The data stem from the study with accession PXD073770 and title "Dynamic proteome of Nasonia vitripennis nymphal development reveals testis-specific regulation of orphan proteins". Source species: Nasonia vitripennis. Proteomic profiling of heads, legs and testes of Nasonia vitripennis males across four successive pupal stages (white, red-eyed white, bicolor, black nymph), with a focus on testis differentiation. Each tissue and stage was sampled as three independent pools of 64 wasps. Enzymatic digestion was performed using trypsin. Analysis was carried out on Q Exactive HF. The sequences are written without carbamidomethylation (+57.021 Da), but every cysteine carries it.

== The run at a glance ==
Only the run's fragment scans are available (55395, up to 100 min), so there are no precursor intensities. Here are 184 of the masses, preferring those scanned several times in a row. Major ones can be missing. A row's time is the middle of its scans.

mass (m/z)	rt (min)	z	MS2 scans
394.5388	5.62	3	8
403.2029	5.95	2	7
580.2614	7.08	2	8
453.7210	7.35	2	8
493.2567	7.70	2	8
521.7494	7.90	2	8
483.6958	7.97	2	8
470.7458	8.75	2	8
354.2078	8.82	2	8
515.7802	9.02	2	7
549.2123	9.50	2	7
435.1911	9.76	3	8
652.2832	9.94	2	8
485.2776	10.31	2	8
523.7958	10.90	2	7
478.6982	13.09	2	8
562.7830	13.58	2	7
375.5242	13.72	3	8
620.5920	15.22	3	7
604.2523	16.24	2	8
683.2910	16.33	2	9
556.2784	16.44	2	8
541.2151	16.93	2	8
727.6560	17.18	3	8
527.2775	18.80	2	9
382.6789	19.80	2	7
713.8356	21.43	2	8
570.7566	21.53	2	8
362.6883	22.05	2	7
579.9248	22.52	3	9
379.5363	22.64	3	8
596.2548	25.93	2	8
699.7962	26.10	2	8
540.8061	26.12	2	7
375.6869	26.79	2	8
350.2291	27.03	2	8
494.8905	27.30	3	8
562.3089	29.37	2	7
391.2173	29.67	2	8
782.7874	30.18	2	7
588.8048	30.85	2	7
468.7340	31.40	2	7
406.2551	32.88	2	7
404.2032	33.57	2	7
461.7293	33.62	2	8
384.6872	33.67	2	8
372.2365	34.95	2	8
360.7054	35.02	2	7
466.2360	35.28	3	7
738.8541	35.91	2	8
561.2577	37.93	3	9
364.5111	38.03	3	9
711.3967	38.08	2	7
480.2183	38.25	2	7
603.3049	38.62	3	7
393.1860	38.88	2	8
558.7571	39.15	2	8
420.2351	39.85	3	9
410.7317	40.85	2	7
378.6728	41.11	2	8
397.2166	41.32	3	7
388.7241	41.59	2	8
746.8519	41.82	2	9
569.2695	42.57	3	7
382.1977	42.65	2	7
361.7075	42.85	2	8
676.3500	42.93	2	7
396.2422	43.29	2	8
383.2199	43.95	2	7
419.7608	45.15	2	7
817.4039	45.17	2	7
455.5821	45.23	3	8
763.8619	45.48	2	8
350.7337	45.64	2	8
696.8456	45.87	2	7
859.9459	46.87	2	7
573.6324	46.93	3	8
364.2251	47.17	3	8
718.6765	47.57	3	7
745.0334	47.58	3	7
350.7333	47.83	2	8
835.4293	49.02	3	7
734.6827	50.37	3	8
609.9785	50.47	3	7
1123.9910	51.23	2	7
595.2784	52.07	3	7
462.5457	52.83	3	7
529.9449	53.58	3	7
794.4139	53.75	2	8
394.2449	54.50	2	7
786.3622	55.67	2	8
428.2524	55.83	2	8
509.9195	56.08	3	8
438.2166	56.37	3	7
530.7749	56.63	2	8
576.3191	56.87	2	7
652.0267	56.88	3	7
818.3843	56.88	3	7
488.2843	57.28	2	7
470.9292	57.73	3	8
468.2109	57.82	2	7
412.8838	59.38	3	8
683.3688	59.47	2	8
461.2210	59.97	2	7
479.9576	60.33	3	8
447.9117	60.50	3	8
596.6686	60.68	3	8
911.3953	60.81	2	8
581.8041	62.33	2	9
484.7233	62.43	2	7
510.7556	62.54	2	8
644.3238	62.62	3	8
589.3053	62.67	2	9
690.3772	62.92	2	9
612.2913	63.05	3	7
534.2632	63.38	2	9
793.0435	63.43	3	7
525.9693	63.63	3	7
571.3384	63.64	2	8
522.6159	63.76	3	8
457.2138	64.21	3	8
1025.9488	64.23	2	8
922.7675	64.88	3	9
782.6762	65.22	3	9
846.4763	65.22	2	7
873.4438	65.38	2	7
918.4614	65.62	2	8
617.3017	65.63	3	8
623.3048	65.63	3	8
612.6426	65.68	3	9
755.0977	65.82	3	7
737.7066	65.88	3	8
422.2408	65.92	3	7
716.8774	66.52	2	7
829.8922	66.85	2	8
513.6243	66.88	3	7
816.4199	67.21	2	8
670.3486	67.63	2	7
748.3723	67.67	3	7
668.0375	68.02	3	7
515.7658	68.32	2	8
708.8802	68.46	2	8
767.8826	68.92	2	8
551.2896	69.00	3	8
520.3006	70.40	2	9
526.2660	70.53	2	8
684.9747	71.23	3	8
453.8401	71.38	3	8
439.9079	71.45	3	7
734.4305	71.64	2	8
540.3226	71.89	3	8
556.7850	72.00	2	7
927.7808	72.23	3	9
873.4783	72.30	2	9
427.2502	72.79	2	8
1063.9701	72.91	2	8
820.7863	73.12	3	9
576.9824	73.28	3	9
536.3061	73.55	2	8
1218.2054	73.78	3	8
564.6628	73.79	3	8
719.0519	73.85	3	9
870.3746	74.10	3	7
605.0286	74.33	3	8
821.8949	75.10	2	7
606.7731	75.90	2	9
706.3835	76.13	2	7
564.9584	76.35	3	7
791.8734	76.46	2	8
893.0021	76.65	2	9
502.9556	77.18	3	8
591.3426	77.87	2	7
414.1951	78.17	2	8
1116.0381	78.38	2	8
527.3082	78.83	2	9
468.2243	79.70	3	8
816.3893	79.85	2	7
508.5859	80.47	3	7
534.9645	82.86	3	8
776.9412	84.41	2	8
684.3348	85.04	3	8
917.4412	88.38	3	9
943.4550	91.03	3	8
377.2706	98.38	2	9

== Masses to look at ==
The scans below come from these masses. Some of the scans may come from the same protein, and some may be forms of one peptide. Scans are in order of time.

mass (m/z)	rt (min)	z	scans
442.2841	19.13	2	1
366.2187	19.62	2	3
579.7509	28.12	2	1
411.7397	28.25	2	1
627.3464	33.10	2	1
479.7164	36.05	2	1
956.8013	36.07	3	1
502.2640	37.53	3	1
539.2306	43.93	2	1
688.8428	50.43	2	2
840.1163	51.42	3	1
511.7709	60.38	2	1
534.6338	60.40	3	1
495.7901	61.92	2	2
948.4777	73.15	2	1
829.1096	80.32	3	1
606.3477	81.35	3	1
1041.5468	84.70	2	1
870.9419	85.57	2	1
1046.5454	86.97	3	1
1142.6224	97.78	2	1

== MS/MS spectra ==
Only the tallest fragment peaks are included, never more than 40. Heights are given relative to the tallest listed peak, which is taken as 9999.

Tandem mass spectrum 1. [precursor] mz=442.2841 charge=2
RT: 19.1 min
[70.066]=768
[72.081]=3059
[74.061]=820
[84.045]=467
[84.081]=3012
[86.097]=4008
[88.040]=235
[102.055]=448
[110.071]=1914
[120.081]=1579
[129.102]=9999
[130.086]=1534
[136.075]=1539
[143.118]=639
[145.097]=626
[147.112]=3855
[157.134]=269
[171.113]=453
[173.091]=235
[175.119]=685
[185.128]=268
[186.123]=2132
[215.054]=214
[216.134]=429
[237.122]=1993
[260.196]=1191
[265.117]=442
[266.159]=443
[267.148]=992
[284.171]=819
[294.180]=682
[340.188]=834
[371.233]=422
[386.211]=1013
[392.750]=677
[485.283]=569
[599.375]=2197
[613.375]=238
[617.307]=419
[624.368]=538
Ions assigned:
* 147.112 = y1
* 260.196 = y2
* 599.375 = y5
* 392.750 = y7^2
* 624.368 = b6
* 130.086 = y1-NH3
* 129.102 = a2
* 186.123 = int(GK)
* 340.188 = int(PIE)
* 70.066 = imm P
* 72.081 = imm V
* 84.045 = imm E-H2O
* 84.081 = imm K-NH3
* 86.097 = imm L/I
* 102.055 = imm E
Match: VGKPIEIK 95%

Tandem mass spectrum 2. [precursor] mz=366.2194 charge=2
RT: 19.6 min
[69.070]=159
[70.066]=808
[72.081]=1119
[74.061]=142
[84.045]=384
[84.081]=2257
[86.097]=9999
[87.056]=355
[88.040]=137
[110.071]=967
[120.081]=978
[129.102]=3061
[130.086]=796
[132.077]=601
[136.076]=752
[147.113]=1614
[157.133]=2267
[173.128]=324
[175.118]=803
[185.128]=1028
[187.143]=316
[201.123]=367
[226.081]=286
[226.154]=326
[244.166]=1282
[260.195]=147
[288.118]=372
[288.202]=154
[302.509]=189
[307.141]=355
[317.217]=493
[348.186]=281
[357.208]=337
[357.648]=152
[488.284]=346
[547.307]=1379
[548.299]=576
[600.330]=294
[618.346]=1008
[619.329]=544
Ions assigned:
* 147.113 = y1
* 260.195 = y2
* 317.217 = y3
* 547.307 = y5
* 618.346 = y6
* 185.128 = b2
* 129.102 = y1-H2O
* 130.086 = y1-NH3
* 600.330 = y6-H2O
* 157.133 = a2
* 357.208 = p-H2O^2
* 288.118 = int(TEG)
* 74.061 = imm T
* 84.045 = imm E-H2O
* 84.081 = imm K-NH3
* 86.097 = imm L/I
Match: LATEGIK 90%

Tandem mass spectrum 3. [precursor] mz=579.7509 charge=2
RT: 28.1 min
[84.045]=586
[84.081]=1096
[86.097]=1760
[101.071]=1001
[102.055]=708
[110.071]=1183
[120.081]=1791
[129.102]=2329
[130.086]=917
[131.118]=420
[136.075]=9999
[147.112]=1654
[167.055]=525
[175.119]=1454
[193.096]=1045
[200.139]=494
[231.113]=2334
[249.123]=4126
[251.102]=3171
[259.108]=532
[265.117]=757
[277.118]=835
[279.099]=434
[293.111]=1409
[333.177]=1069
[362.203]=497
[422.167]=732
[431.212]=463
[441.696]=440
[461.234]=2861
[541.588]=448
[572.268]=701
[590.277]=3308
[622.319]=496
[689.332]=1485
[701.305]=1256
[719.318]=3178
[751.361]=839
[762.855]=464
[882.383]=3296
Ions assigned:
* 147.112 = y1
* 333.177 = y3
* 461.234 = y5
* 590.277 = y6
* 719.318 = y7
* 882.383 = y8
* 441.696 = y8^2
* 277.118 = b2
* 129.102 = y1-H2O
* 130.086 = y1-NH3
* 572.268 = y6-H2O
* 701.305 = y7-H2O
* 259.108 = b2-H2O
* 422.167 = b3-H2O
* 102.055 = a1
* 249.123 = a2
* 265.117 = int(YE-CO)
* 293.111 = int(YE)
* 84.045 = imm E-H2O
* 84.081 = imm K-NH3
* 120.081 = imm F
* 136.075 = imm Y
Match: EFYEEGAGEK 99%

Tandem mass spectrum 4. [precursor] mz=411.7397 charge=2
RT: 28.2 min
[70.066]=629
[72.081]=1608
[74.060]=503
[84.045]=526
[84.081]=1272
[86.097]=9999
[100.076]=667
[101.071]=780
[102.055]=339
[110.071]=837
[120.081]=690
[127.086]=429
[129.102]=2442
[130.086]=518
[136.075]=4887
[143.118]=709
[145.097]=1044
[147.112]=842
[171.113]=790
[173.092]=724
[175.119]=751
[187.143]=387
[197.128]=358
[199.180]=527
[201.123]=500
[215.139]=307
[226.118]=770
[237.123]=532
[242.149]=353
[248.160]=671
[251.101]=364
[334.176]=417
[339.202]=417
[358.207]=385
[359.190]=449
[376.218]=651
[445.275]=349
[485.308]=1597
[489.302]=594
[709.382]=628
Ions assigned:
* 147.112 = y1
* 248.160 = y2
* 376.218 = y3
* 489.302 = y4
* 709.382 = y6
* 171.113 = b2
* 334.176 = b3
* 129.102 = y1-H2O
* 130.086 = y1-NH3
* 358.207 = y3-H2O
* 359.190 = y3-NH3
* 143.118 = a2
* 242.149 = int(IQ)
* 74.060 = imm T
* 84.045 = imm Q-NH3
* 84.081 = imm K-NH3
* 86.097 = imm L/I
* 101.071 = imm Q
* 136.075 = imm Y
Match: LGYIQTK 99%

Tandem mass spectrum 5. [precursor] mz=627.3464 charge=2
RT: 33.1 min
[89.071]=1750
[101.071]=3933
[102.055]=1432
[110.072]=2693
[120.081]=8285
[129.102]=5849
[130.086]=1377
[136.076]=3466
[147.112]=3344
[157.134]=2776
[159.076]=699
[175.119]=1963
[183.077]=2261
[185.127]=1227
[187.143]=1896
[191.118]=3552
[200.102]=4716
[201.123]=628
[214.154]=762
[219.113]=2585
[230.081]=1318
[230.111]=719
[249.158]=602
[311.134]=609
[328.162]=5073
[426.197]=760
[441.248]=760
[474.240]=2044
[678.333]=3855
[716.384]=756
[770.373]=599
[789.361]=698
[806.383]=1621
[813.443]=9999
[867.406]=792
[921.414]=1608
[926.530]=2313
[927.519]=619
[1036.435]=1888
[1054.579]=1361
Ions assigned:
* 147.112 = y1
* 716.384 = y6
* 813.443 = y7
* 926.530 = y8
* 1054.579 = y9
* 200.102 = b2
* 328.162 = b3
* 441.248 = b4
* 129.102 = y1-H2O
* 130.086 = y1-NH3
* 183.077 = b2-NH3
* 311.134 = b3-NH3
* 426.197 = int(PQEA)
* 101.071 = imm Q
* 102.055 = imm E
Match: AQQLPQEALQK 99%

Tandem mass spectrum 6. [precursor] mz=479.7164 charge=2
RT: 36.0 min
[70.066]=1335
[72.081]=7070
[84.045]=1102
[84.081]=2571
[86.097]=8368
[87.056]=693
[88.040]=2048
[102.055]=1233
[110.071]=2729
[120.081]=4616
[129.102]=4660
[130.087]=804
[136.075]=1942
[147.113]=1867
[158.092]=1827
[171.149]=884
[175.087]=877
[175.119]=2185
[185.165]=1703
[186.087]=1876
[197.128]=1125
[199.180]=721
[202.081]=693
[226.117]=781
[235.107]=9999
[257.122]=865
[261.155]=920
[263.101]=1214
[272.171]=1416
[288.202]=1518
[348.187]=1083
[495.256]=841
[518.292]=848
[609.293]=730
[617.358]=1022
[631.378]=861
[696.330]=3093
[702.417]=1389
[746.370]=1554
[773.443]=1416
Ions assigned:
* 147.113 = y1
* 261.155 = y2
* 348.187 = y3
* 495.256 = y4
* 609.293 = y5
* 696.330 = y6
* 263.101 = b2
* 129.102 = y1-H2O
* 130.087 = y1-NH3
* 88.040 = a1
* 235.107 = a2
* 84.081 = imm K-NH3
* 87.056 = imm N
* 120.081 = imm F
Match: DFSNFSNK 99%

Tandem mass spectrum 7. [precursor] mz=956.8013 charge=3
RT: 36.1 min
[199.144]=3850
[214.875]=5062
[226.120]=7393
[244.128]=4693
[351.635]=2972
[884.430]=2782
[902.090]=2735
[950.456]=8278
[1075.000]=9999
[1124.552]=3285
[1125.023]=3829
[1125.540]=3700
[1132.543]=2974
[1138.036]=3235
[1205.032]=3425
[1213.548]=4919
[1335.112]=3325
Ions assigned: none
Match: unidentified

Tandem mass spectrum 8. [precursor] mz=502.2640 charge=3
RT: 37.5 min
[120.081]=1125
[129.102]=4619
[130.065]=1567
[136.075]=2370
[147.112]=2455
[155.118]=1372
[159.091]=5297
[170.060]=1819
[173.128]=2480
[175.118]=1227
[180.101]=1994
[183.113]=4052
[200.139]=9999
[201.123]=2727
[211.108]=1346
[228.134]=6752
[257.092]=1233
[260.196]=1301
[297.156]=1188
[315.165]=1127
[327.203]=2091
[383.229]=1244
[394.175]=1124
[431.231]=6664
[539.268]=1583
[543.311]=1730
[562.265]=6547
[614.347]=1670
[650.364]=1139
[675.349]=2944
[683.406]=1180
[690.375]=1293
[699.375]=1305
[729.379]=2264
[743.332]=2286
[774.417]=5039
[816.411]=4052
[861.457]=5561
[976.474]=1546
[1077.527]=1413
Ions assigned:
* 147.112 = y1
* 650.364 = y5
* 861.457 = y7
* 431.231 = y7^2
* 976.474 = y8
* 1077.527 = y9
* 539.268 = y9^2
* 228.134 = b2
* 315.165 = b3
* 129.102 = y1-H2O
* 211.108 = b2-NH3
* 297.156 = b3-H2O
* 200.139 = a2
* 120.081 = imm F
Match: LNSLTDPNAEFRK 99%

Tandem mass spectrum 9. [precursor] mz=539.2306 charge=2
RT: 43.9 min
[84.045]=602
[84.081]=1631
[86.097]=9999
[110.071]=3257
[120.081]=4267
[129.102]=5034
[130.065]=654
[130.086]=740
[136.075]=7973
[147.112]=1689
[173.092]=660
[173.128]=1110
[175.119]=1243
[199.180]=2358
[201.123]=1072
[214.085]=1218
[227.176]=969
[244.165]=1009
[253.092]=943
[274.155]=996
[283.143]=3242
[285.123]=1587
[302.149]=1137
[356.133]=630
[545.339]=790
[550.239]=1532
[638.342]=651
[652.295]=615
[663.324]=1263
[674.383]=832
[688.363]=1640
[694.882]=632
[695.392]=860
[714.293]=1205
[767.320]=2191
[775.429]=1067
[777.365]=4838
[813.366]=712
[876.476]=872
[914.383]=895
Ions assigned:
* 147.112 = y1
* 652.295 = y5
* 767.320 = y6
* 914.383 = y7
* 129.102 = y1-H2O
* 130.086 = y1-NH3
* 283.143 = a2
* 84.045 = imm E-H2O
* 84.081 = imm K-NH3
* 120.081 = imm F
* 136.075 = imm Y
Match: YFDDENFK 99%
Probable second peptide in the scan: LSTTESLGLR, 2+, precursor 538.80. Ions: y1 175.119, b2 201.123, y5 545.339, y6 674.383, y7 775.429, y8 876.476

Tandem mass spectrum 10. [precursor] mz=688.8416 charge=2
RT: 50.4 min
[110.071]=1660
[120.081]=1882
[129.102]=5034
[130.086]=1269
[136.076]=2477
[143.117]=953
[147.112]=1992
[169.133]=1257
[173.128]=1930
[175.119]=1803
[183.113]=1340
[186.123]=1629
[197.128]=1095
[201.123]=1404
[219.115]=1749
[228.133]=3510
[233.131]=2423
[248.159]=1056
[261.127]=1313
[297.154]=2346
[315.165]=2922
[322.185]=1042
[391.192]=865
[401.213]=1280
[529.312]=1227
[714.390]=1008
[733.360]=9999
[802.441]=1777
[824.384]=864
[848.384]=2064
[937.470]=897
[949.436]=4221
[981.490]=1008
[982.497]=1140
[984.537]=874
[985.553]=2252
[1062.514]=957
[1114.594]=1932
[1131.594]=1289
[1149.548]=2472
Compared with scan 8, the neutral mass is about 128.10 Da lighter. Recurring here: scan 8's b2 and b3. Moved by the same mass: scan 8's y7 to 733.360 (y6 here), y8 to 848.384 (y7 here), y9 to 949.436 (y8 here).
Ions assigned:
* 175.119 = y1
* 322.185 = y2
* 733.360 = y6
* 848.384 = y7
* 949.436 = y8
* 1062.514 = y9
* 1149.548 = y10
* 228.133 = b2
* 315.165 = b3
* 297.154 = b3-H2O
* 173.128 = int(SL-CO)
* 183.113 = int(SL-H2O)
* 201.123 = int(SL)
* 120.081 = imm F
Match: LNSLTDPNAEFR 99%

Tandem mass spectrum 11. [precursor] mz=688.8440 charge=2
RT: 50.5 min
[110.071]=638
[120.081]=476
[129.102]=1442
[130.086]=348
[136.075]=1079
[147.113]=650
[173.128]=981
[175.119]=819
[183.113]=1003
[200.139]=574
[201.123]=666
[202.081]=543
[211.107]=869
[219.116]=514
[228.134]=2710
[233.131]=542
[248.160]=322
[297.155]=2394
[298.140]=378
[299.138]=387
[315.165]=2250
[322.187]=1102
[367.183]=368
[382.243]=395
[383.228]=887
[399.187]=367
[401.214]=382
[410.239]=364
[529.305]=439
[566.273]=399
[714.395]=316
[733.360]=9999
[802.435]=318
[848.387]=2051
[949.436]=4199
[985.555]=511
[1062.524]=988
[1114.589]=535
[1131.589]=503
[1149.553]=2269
Same precursor as scan 10 and at about the same time. The peaks in common include scan 10's b3, y1, y2, y6, y7, y8, y9 and y10.
Ions assigned:
* 175.119 = y1
* 322.187 = y2
* 733.360 = y6
* 367.183 = y6^2
* 848.387 = y7
* 949.436 = y8
* 1062.524 = y9
* 1149.553 = y10
* 228.134 = b2
* 315.165 = b3
* 566.273 = y10-H2O^2
* 211.107 = b2-NH3
* 297.155 = b3-H2O
* 298.140 = b3-NH3
* 410.239 = b4-H2O
* 200.139 = a2
* 173.128 = int(SL-CO)
* 183.113 = int(SL-H2O)
* 201.123 = int(SL)
* 202.081 = int(NS)
* 120.081 = imm F
Match: LNSLTDPNAEFR 99%

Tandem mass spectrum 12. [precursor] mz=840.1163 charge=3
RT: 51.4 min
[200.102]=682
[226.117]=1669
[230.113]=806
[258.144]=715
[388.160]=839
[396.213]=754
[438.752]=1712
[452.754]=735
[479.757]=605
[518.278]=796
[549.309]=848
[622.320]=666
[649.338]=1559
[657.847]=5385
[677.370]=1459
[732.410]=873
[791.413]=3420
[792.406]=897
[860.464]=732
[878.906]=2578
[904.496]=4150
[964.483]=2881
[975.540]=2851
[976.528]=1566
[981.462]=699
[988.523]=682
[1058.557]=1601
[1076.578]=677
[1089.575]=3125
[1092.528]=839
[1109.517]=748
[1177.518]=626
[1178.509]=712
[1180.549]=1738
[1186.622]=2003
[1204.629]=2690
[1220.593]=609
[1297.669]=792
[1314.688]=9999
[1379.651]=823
Ions assigned:
* 518.278 = y4
* 732.410 = y6
* 860.464 = y7
* 988.523 = y8
* 1089.575 = y9
* 1314.688 = y11
* 657.847 = y11^2
* 549.309 = b5
* 677.370 = b6
* 791.413 = b7
* 396.213 = b7^2
* 904.496 = b8
* 452.754 = b8^2
* 975.540 = b9
* 1076.578 = b10
* 1204.629 = b11
* 1186.622 = b21^2
* 258.144 = y2-H2O
* 1297.669 = y11-NH3
* 649.338 = y11-NH3^2
* 479.757 = b9-NH3^2
* 1058.557 = b10-H2O
* 226.117 = int(QP)
* 230.113 = int(TQ)
Match: LNAHLQNIATQPQTQQTIEIEK 99%

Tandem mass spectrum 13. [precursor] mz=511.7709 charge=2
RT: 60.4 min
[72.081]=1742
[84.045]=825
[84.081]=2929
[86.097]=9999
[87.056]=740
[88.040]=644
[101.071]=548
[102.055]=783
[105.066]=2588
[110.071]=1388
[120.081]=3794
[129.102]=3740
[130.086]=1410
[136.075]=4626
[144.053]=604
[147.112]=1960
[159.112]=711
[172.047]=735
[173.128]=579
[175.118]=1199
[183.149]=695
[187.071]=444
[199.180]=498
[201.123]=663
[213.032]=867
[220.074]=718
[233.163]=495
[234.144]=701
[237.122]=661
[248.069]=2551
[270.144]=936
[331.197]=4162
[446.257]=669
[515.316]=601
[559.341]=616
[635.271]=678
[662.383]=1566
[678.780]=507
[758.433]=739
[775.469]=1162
Ions assigned:
* 147.112 = y1
* 234.144 = y2
* 331.197 = y3
* 515.316 = y5
* 662.383 = y6
* 775.469 = y7
* 248.069 = b2
* 129.102 = y1-H2O
* 130.086 = y1-NH3
* 220.074 = a2
* 84.081 = imm K-NH3
* 86.097 = imm L/I
* 120.081 = imm F
Match: SCLFALPSK 99%

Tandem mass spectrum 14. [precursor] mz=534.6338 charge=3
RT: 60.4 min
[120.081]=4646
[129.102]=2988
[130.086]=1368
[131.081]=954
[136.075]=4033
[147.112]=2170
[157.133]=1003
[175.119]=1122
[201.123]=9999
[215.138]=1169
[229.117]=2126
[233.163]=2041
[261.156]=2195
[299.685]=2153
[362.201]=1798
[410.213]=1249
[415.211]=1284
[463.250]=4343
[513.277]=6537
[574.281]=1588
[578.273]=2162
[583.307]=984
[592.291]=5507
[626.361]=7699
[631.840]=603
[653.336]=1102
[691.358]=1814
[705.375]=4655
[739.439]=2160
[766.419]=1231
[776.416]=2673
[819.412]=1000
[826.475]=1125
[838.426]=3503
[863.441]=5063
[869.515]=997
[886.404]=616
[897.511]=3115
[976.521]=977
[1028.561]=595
Ions assigned:
* 147.112 = y1
* 261.156 = y3
* 131.081 = y3^2
* 362.201 = y4
* 463.250 = y5
* 592.291 = y6
* 705.375 = y7
* 776.416 = y8
* 863.441 = y9
* 976.521 = y10
* 513.277 = b4
* 626.361 = b5
* 739.439 = b6
* 826.475 = b7
* 897.511 = b8
* 129.102 = y1-H2O
* 130.086 = y1-NH3
* 574.281 = y6-H2O
* 691.358 = b13-NH3^2
* 869.515 = a8
* 201.123 = int(LS)
Match: LRNEILSALETTGGK 99%

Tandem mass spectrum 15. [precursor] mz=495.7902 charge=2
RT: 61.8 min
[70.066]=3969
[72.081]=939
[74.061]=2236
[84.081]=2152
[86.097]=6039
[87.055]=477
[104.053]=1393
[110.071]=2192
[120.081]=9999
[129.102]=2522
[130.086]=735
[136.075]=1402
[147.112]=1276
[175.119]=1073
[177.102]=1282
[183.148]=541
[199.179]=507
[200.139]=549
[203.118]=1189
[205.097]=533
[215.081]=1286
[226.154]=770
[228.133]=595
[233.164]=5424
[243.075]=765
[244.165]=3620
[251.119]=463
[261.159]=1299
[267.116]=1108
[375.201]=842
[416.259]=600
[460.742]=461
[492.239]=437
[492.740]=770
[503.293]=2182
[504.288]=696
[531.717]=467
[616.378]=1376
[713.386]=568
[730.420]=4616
Ions assigned:
* 147.112 = y1
* 503.293 = y4
* 261.159 = b2
* 375.201 = b3
* 616.378 = b5
* 730.420 = b6
* 129.102 = y1-H2O
* 130.086 = y1-NH3
* 233.164 = a2
* 200.139 = int(NL-CO)
* 228.133 = int(NL)
* 84.081 = imm K-NH3
* 86.097 = imm L/I
* 87.055 = imm N
* 120.081 = imm F
Match: LFNLKNNK 90%; FLNLSLQR 5%
More than one sequence is compatible with the scan.

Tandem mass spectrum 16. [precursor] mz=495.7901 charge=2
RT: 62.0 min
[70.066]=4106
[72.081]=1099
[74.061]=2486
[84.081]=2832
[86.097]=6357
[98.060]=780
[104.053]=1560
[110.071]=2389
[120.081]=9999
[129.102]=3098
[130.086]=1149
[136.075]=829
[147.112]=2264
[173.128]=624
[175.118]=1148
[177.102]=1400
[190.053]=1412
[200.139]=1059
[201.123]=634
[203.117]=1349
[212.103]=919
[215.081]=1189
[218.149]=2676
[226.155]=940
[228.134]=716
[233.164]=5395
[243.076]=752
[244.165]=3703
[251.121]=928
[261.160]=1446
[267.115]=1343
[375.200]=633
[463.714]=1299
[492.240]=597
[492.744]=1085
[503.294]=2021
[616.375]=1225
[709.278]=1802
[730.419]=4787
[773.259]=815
Same precursor as scan 15 and at about the same time. The peaks in common include scan 15's b2, b3, b5, b6, y1 and y4.
Ions assigned:
* 147.112 = y1
* 503.294 = y4
* 261.160 = b2
* 375.200 = b3
* 616.375 = b5
* 730.419 = b6
* 129.102 = y1-H2O
* 130.086 = y1-NH3
* 233.164 = a2
* 200.139 = int(NL-CO)
* 228.134 = int(NL)
* 84.081 = imm K-NH3
* 86.097 = imm L/I
* 120.081 = imm F
Match: LFNLKNNK 90%

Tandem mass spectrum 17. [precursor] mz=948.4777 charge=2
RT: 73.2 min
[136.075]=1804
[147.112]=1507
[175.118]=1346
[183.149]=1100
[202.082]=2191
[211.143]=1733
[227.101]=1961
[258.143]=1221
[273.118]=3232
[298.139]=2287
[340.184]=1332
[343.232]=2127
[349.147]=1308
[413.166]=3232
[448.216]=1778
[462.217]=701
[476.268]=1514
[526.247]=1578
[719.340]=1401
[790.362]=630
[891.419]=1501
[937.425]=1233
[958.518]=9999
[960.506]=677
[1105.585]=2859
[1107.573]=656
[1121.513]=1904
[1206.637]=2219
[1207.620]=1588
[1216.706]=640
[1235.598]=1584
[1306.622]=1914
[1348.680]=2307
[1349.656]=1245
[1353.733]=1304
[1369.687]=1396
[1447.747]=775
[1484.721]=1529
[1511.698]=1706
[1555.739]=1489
Ions assigned:
* 147.112 = y1
* 476.268 = y4
* 958.518 = y9
* 1105.585 = y10
* 1206.637 = y11
* 1369.687 = y12
* 1484.721 = y13
* 1555.739 = y14
* 891.419 = y16^2
* 211.143 = b2
* 340.184 = b3
* 526.247 = b5
* 790.362 = b7
* 937.425 = b8
* 258.143 = y2-H2O
* 183.149 = a2
* 227.101 = int(PE)
* 273.118 = int(GTN)
* 298.139 = int(PEA)
* 413.166 = int(PEAD)
* 136.075 = imm Y
Match: LPEADYTFPGTNITVEK as its M+1 isotope 99%

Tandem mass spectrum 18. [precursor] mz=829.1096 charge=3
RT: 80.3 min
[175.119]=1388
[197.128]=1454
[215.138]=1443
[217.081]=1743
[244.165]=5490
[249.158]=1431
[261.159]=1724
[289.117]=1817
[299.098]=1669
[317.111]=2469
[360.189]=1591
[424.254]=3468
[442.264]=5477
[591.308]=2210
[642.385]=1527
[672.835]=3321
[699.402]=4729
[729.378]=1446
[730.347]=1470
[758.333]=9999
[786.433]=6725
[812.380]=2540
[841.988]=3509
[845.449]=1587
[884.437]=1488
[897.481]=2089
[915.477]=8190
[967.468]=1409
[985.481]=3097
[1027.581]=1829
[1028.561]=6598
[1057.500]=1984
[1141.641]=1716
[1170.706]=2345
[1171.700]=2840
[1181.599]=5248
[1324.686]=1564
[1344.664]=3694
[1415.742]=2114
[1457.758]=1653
Ions assigned:
* 244.165 = y2
* 442.264 = y4
* 642.385 = y6
* 699.402 = y7
* 786.433 = y8
* 915.477 = y9
* 1028.561 = y10
* 1141.641 = y11
* 217.081 = b2
* 884.437 = b8
* 985.481 = b9
* 1181.599 = b11
* 591.308 = b11^2
* 1344.664 = b12
* 672.835 = b12^2
* 1457.758 = b13
* 729.378 = b13^2
* 424.254 = y4-H2O
* 967.468 = b9-H2O
* 197.128 = int(PV)
* 215.138 = int(IT)
* 360.189 = int(PVY)
Match: TDVDDKPITPVYILESGSIPTPK 99%

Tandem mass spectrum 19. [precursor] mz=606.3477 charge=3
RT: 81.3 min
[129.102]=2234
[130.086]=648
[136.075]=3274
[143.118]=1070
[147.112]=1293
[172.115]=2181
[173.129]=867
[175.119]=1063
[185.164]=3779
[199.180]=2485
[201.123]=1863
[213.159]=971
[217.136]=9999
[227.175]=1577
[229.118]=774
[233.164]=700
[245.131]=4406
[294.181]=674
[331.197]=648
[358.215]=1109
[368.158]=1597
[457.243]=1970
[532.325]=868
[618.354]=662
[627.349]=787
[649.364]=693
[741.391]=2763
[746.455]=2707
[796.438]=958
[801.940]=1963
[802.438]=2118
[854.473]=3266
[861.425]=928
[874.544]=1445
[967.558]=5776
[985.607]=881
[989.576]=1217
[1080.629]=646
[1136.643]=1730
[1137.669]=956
Ions assigned:
* 175.119 = y1
* 746.455 = y6
* 874.544 = y7
* 989.576 = y8
* 1136.643 = y9
* 618.354 = y10^2
* 801.940 = y13^2
* 213.159 = b2
* 185.164 = a2
* 368.158 = int(GFY)
* 136.075 = imm Y
* 802.438 = y13^2 13C
Match: VIGFYVFDKPYLVVR as its M+2 isotope 99%

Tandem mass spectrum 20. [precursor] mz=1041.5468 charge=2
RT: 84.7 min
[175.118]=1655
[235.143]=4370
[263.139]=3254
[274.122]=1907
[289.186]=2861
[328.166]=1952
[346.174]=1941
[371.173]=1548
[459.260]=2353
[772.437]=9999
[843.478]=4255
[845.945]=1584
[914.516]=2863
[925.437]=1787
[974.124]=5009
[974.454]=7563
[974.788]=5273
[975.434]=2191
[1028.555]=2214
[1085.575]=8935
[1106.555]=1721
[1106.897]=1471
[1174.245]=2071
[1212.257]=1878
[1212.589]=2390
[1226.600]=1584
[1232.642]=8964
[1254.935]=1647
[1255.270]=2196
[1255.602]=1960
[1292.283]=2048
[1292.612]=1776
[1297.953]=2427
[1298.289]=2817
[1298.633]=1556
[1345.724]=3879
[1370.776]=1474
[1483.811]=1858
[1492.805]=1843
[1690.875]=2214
Ions assigned:
* 289.186 = y3
* 772.437 = y7
* 843.478 = y8
* 914.516 = y9
* 1028.555 = y10
* 1085.575 = y11
* 1232.642 = y12
* 1345.724 = y13
* 1492.805 = y14
* 1690.875 = y16
* 845.945 = y16^2
* 263.139 = b2
* 1292.612 = b12-H2O
* 235.143 = a2
* 274.122 = int(CL)
* 328.166 = int(PTF-H2O)
* 346.174 = int(PTF)
* 371.173 = int(PCL)
* 459.260 = int(PTFL)
Match: YVEPTFLFGNAAPCLIAAK 90%

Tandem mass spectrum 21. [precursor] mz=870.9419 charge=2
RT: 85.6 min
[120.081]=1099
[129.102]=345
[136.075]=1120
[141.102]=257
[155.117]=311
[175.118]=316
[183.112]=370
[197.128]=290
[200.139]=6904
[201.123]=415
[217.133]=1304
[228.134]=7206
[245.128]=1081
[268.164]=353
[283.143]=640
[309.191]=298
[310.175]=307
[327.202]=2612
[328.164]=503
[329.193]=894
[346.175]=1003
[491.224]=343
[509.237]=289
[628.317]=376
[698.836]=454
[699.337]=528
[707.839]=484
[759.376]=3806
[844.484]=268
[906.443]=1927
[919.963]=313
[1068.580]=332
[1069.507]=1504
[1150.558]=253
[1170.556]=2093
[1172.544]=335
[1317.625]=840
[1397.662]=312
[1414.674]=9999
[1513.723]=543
Ions assigned:
* 175.118 = y1
* 329.193 = y3
* 759.376 = y7
* 906.443 = y8
* 1069.507 = y9
* 1170.556 = y10
* 1317.625 = y11
* 1414.674 = y12
* 707.839 = y12^2
* 228.134 = b2
* 327.202 = b3
* 1397.662 = y12-NH3
* 698.836 = y12-H2O^2
* 309.191 = b3-H2O
* 310.175 = b3-NH3
* 200.139 = a2
* 197.128 = int(VP)
* 217.133 = int(PF-CO)
* 245.128 = int(PF)
* 328.164 = int(PFT-H2O)
* 346.175 = int(PFT)
* 509.237 = int(PFTY)
* 120.081 = imm F
* 136.075 = imm Y
* 699.337 = y12-H2O^2 13C
Match: NIVPFTYFPFGEGPR 99%

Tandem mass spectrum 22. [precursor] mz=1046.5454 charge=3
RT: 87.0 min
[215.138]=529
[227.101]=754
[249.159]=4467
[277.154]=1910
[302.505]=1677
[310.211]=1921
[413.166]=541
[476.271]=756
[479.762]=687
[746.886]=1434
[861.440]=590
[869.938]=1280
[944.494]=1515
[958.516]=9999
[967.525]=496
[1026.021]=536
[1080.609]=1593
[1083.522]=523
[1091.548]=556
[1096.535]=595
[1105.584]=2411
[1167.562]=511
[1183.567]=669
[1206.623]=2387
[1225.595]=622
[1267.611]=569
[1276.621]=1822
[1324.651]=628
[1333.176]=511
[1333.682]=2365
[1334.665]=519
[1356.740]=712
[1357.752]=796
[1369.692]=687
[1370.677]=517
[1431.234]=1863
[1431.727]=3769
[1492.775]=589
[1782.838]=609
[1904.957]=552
Ions assigned:
* 476.271 = y4
* 958.516 = y9
* 479.762 = y9^2
* 1105.584 = y10
* 1206.623 = y11
* 1369.692 = y12
* 1026.021 = y18^2
* 1083.522 = y19^2
* 1276.621 = y22^2
* 1333.176 = y23^2
* 1431.234 = y25^2
* 277.154 = b2
* 1431.727 = b25^2
* 1267.611 = y22-H2O^2
* 1324.651 = y23-NH3^2
* 249.159 = a2
* 215.138 = int(IT)
* 227.101 = int(PE)
* 310.211 = int(PVI)
* 413.166 = int(PEAD)
Match: LYPVISWLDRLPEADYTFPGTNITVEK 90%

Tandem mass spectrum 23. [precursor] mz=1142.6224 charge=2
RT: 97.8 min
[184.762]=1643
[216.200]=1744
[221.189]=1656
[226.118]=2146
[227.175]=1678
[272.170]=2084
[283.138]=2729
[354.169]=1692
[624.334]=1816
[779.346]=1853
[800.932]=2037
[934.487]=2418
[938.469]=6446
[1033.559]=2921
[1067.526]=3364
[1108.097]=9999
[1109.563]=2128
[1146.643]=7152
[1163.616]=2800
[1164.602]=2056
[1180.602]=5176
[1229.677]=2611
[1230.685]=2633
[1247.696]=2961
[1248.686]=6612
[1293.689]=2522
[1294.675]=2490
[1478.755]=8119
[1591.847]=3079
Ions assigned: none
Match: unknown

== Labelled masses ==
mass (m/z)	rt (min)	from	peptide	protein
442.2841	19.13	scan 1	VGKPIEIK	Cytochrome P450 (A0A7M6UFX5)
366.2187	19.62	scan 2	LATEGIK	Peptidyl-prolyl cis-trans isomerase (A0A7M7QLW0)
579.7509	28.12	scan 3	EFYEEGAGEK	Cytochrome P450 (A0A7M6UFX5)
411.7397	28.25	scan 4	LGYIQTK	Cytochrome P450 (A0A7M6UFX5)
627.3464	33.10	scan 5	AQQLPQEALQK	Signal transducer and activator of transcription (A0A7M7QWY5)
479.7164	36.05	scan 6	DFSNFSNK	Cytochrome P450 (A0A7M6UFX5)
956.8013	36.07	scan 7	unassigned	-
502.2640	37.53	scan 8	LNSLTDPNAEFRK	Cytochrome P450 (A0A7M6UFX5)
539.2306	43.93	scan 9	YFDDENFK	Peptidyl-prolyl cis-trans isomerase (A0A7M7QLW0)
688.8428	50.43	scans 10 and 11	LNSLTDPNAEFR	Cytochrome P450 (A0A7M6UFX5)
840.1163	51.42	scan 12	LNAHLQNIATQPQTQQTIEIEK	Signal transducer and activator of transcription (A0A7M7QWY5)
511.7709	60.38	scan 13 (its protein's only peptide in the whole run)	SCLFALPSK	Uncharacterized protein (A0A7M7GF32) (rests on one peptide)
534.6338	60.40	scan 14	LRNEILSALETTGGK	Cytochrome P450 (A0A7M6UFX5)
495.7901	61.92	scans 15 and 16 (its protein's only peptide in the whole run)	LFNLKNNK	UDP-glucuronosyltransferase (A0A7M7G3K3) (rests on one peptide)
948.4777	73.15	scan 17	LPEADYTFPGTNITVEK as its M+1 isotope	Cytochrome P450 (A0A7M6UFX5)
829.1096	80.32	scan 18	TDVDDKPITPVYILESGSIPTPK	Peptidyl-prolyl cis-trans isomerase (A0A7M7QLW0)
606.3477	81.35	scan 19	VIGFYVFDKPYLVVR as its M+2 isotope	Cytochrome P450 (A0A7M6UFX5)
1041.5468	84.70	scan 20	YVEPTFLFGNAAPCLIAAK	Cytochrome P450 (A0A7M6UFX5)
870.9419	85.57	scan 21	NIVPFTYFPFGEGPR	Cytochrome P450 (A0A7M6UFX5)
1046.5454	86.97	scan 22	LYPVISWLDRLPEADYTFPGTNITVEK	Cytochrome P450 (A0A7M6UFX5)
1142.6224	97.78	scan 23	unassigned	-

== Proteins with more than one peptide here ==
- Scans 1, 3, 4, 6, 8, 10, 11, 14, 17, 19, 20, 21 and 22: 12 peptides of Cytochrome P450 (100121139, A0A7M6UFX5). These scans cover residues 41-59, 67-91, 103-110, 176-183, 203-215, 340-354, 376-402, 438-452 and 459-465 of its 509 residues.
- Scans 2, 9 and 18: 3 peptides of Peptidyl-prolyl cis-trans isomerase (A0A7M7QLW0). These scans cover residues 66-72, 110-117 and 175-197 of its 238 residues.
- Scans 5 and 12: 2 peptides of Signal transducer and activator of transcription (100121885, A0A7M7QWY5). These scans cover residues 7-17 and 187-208 of its 825 residues.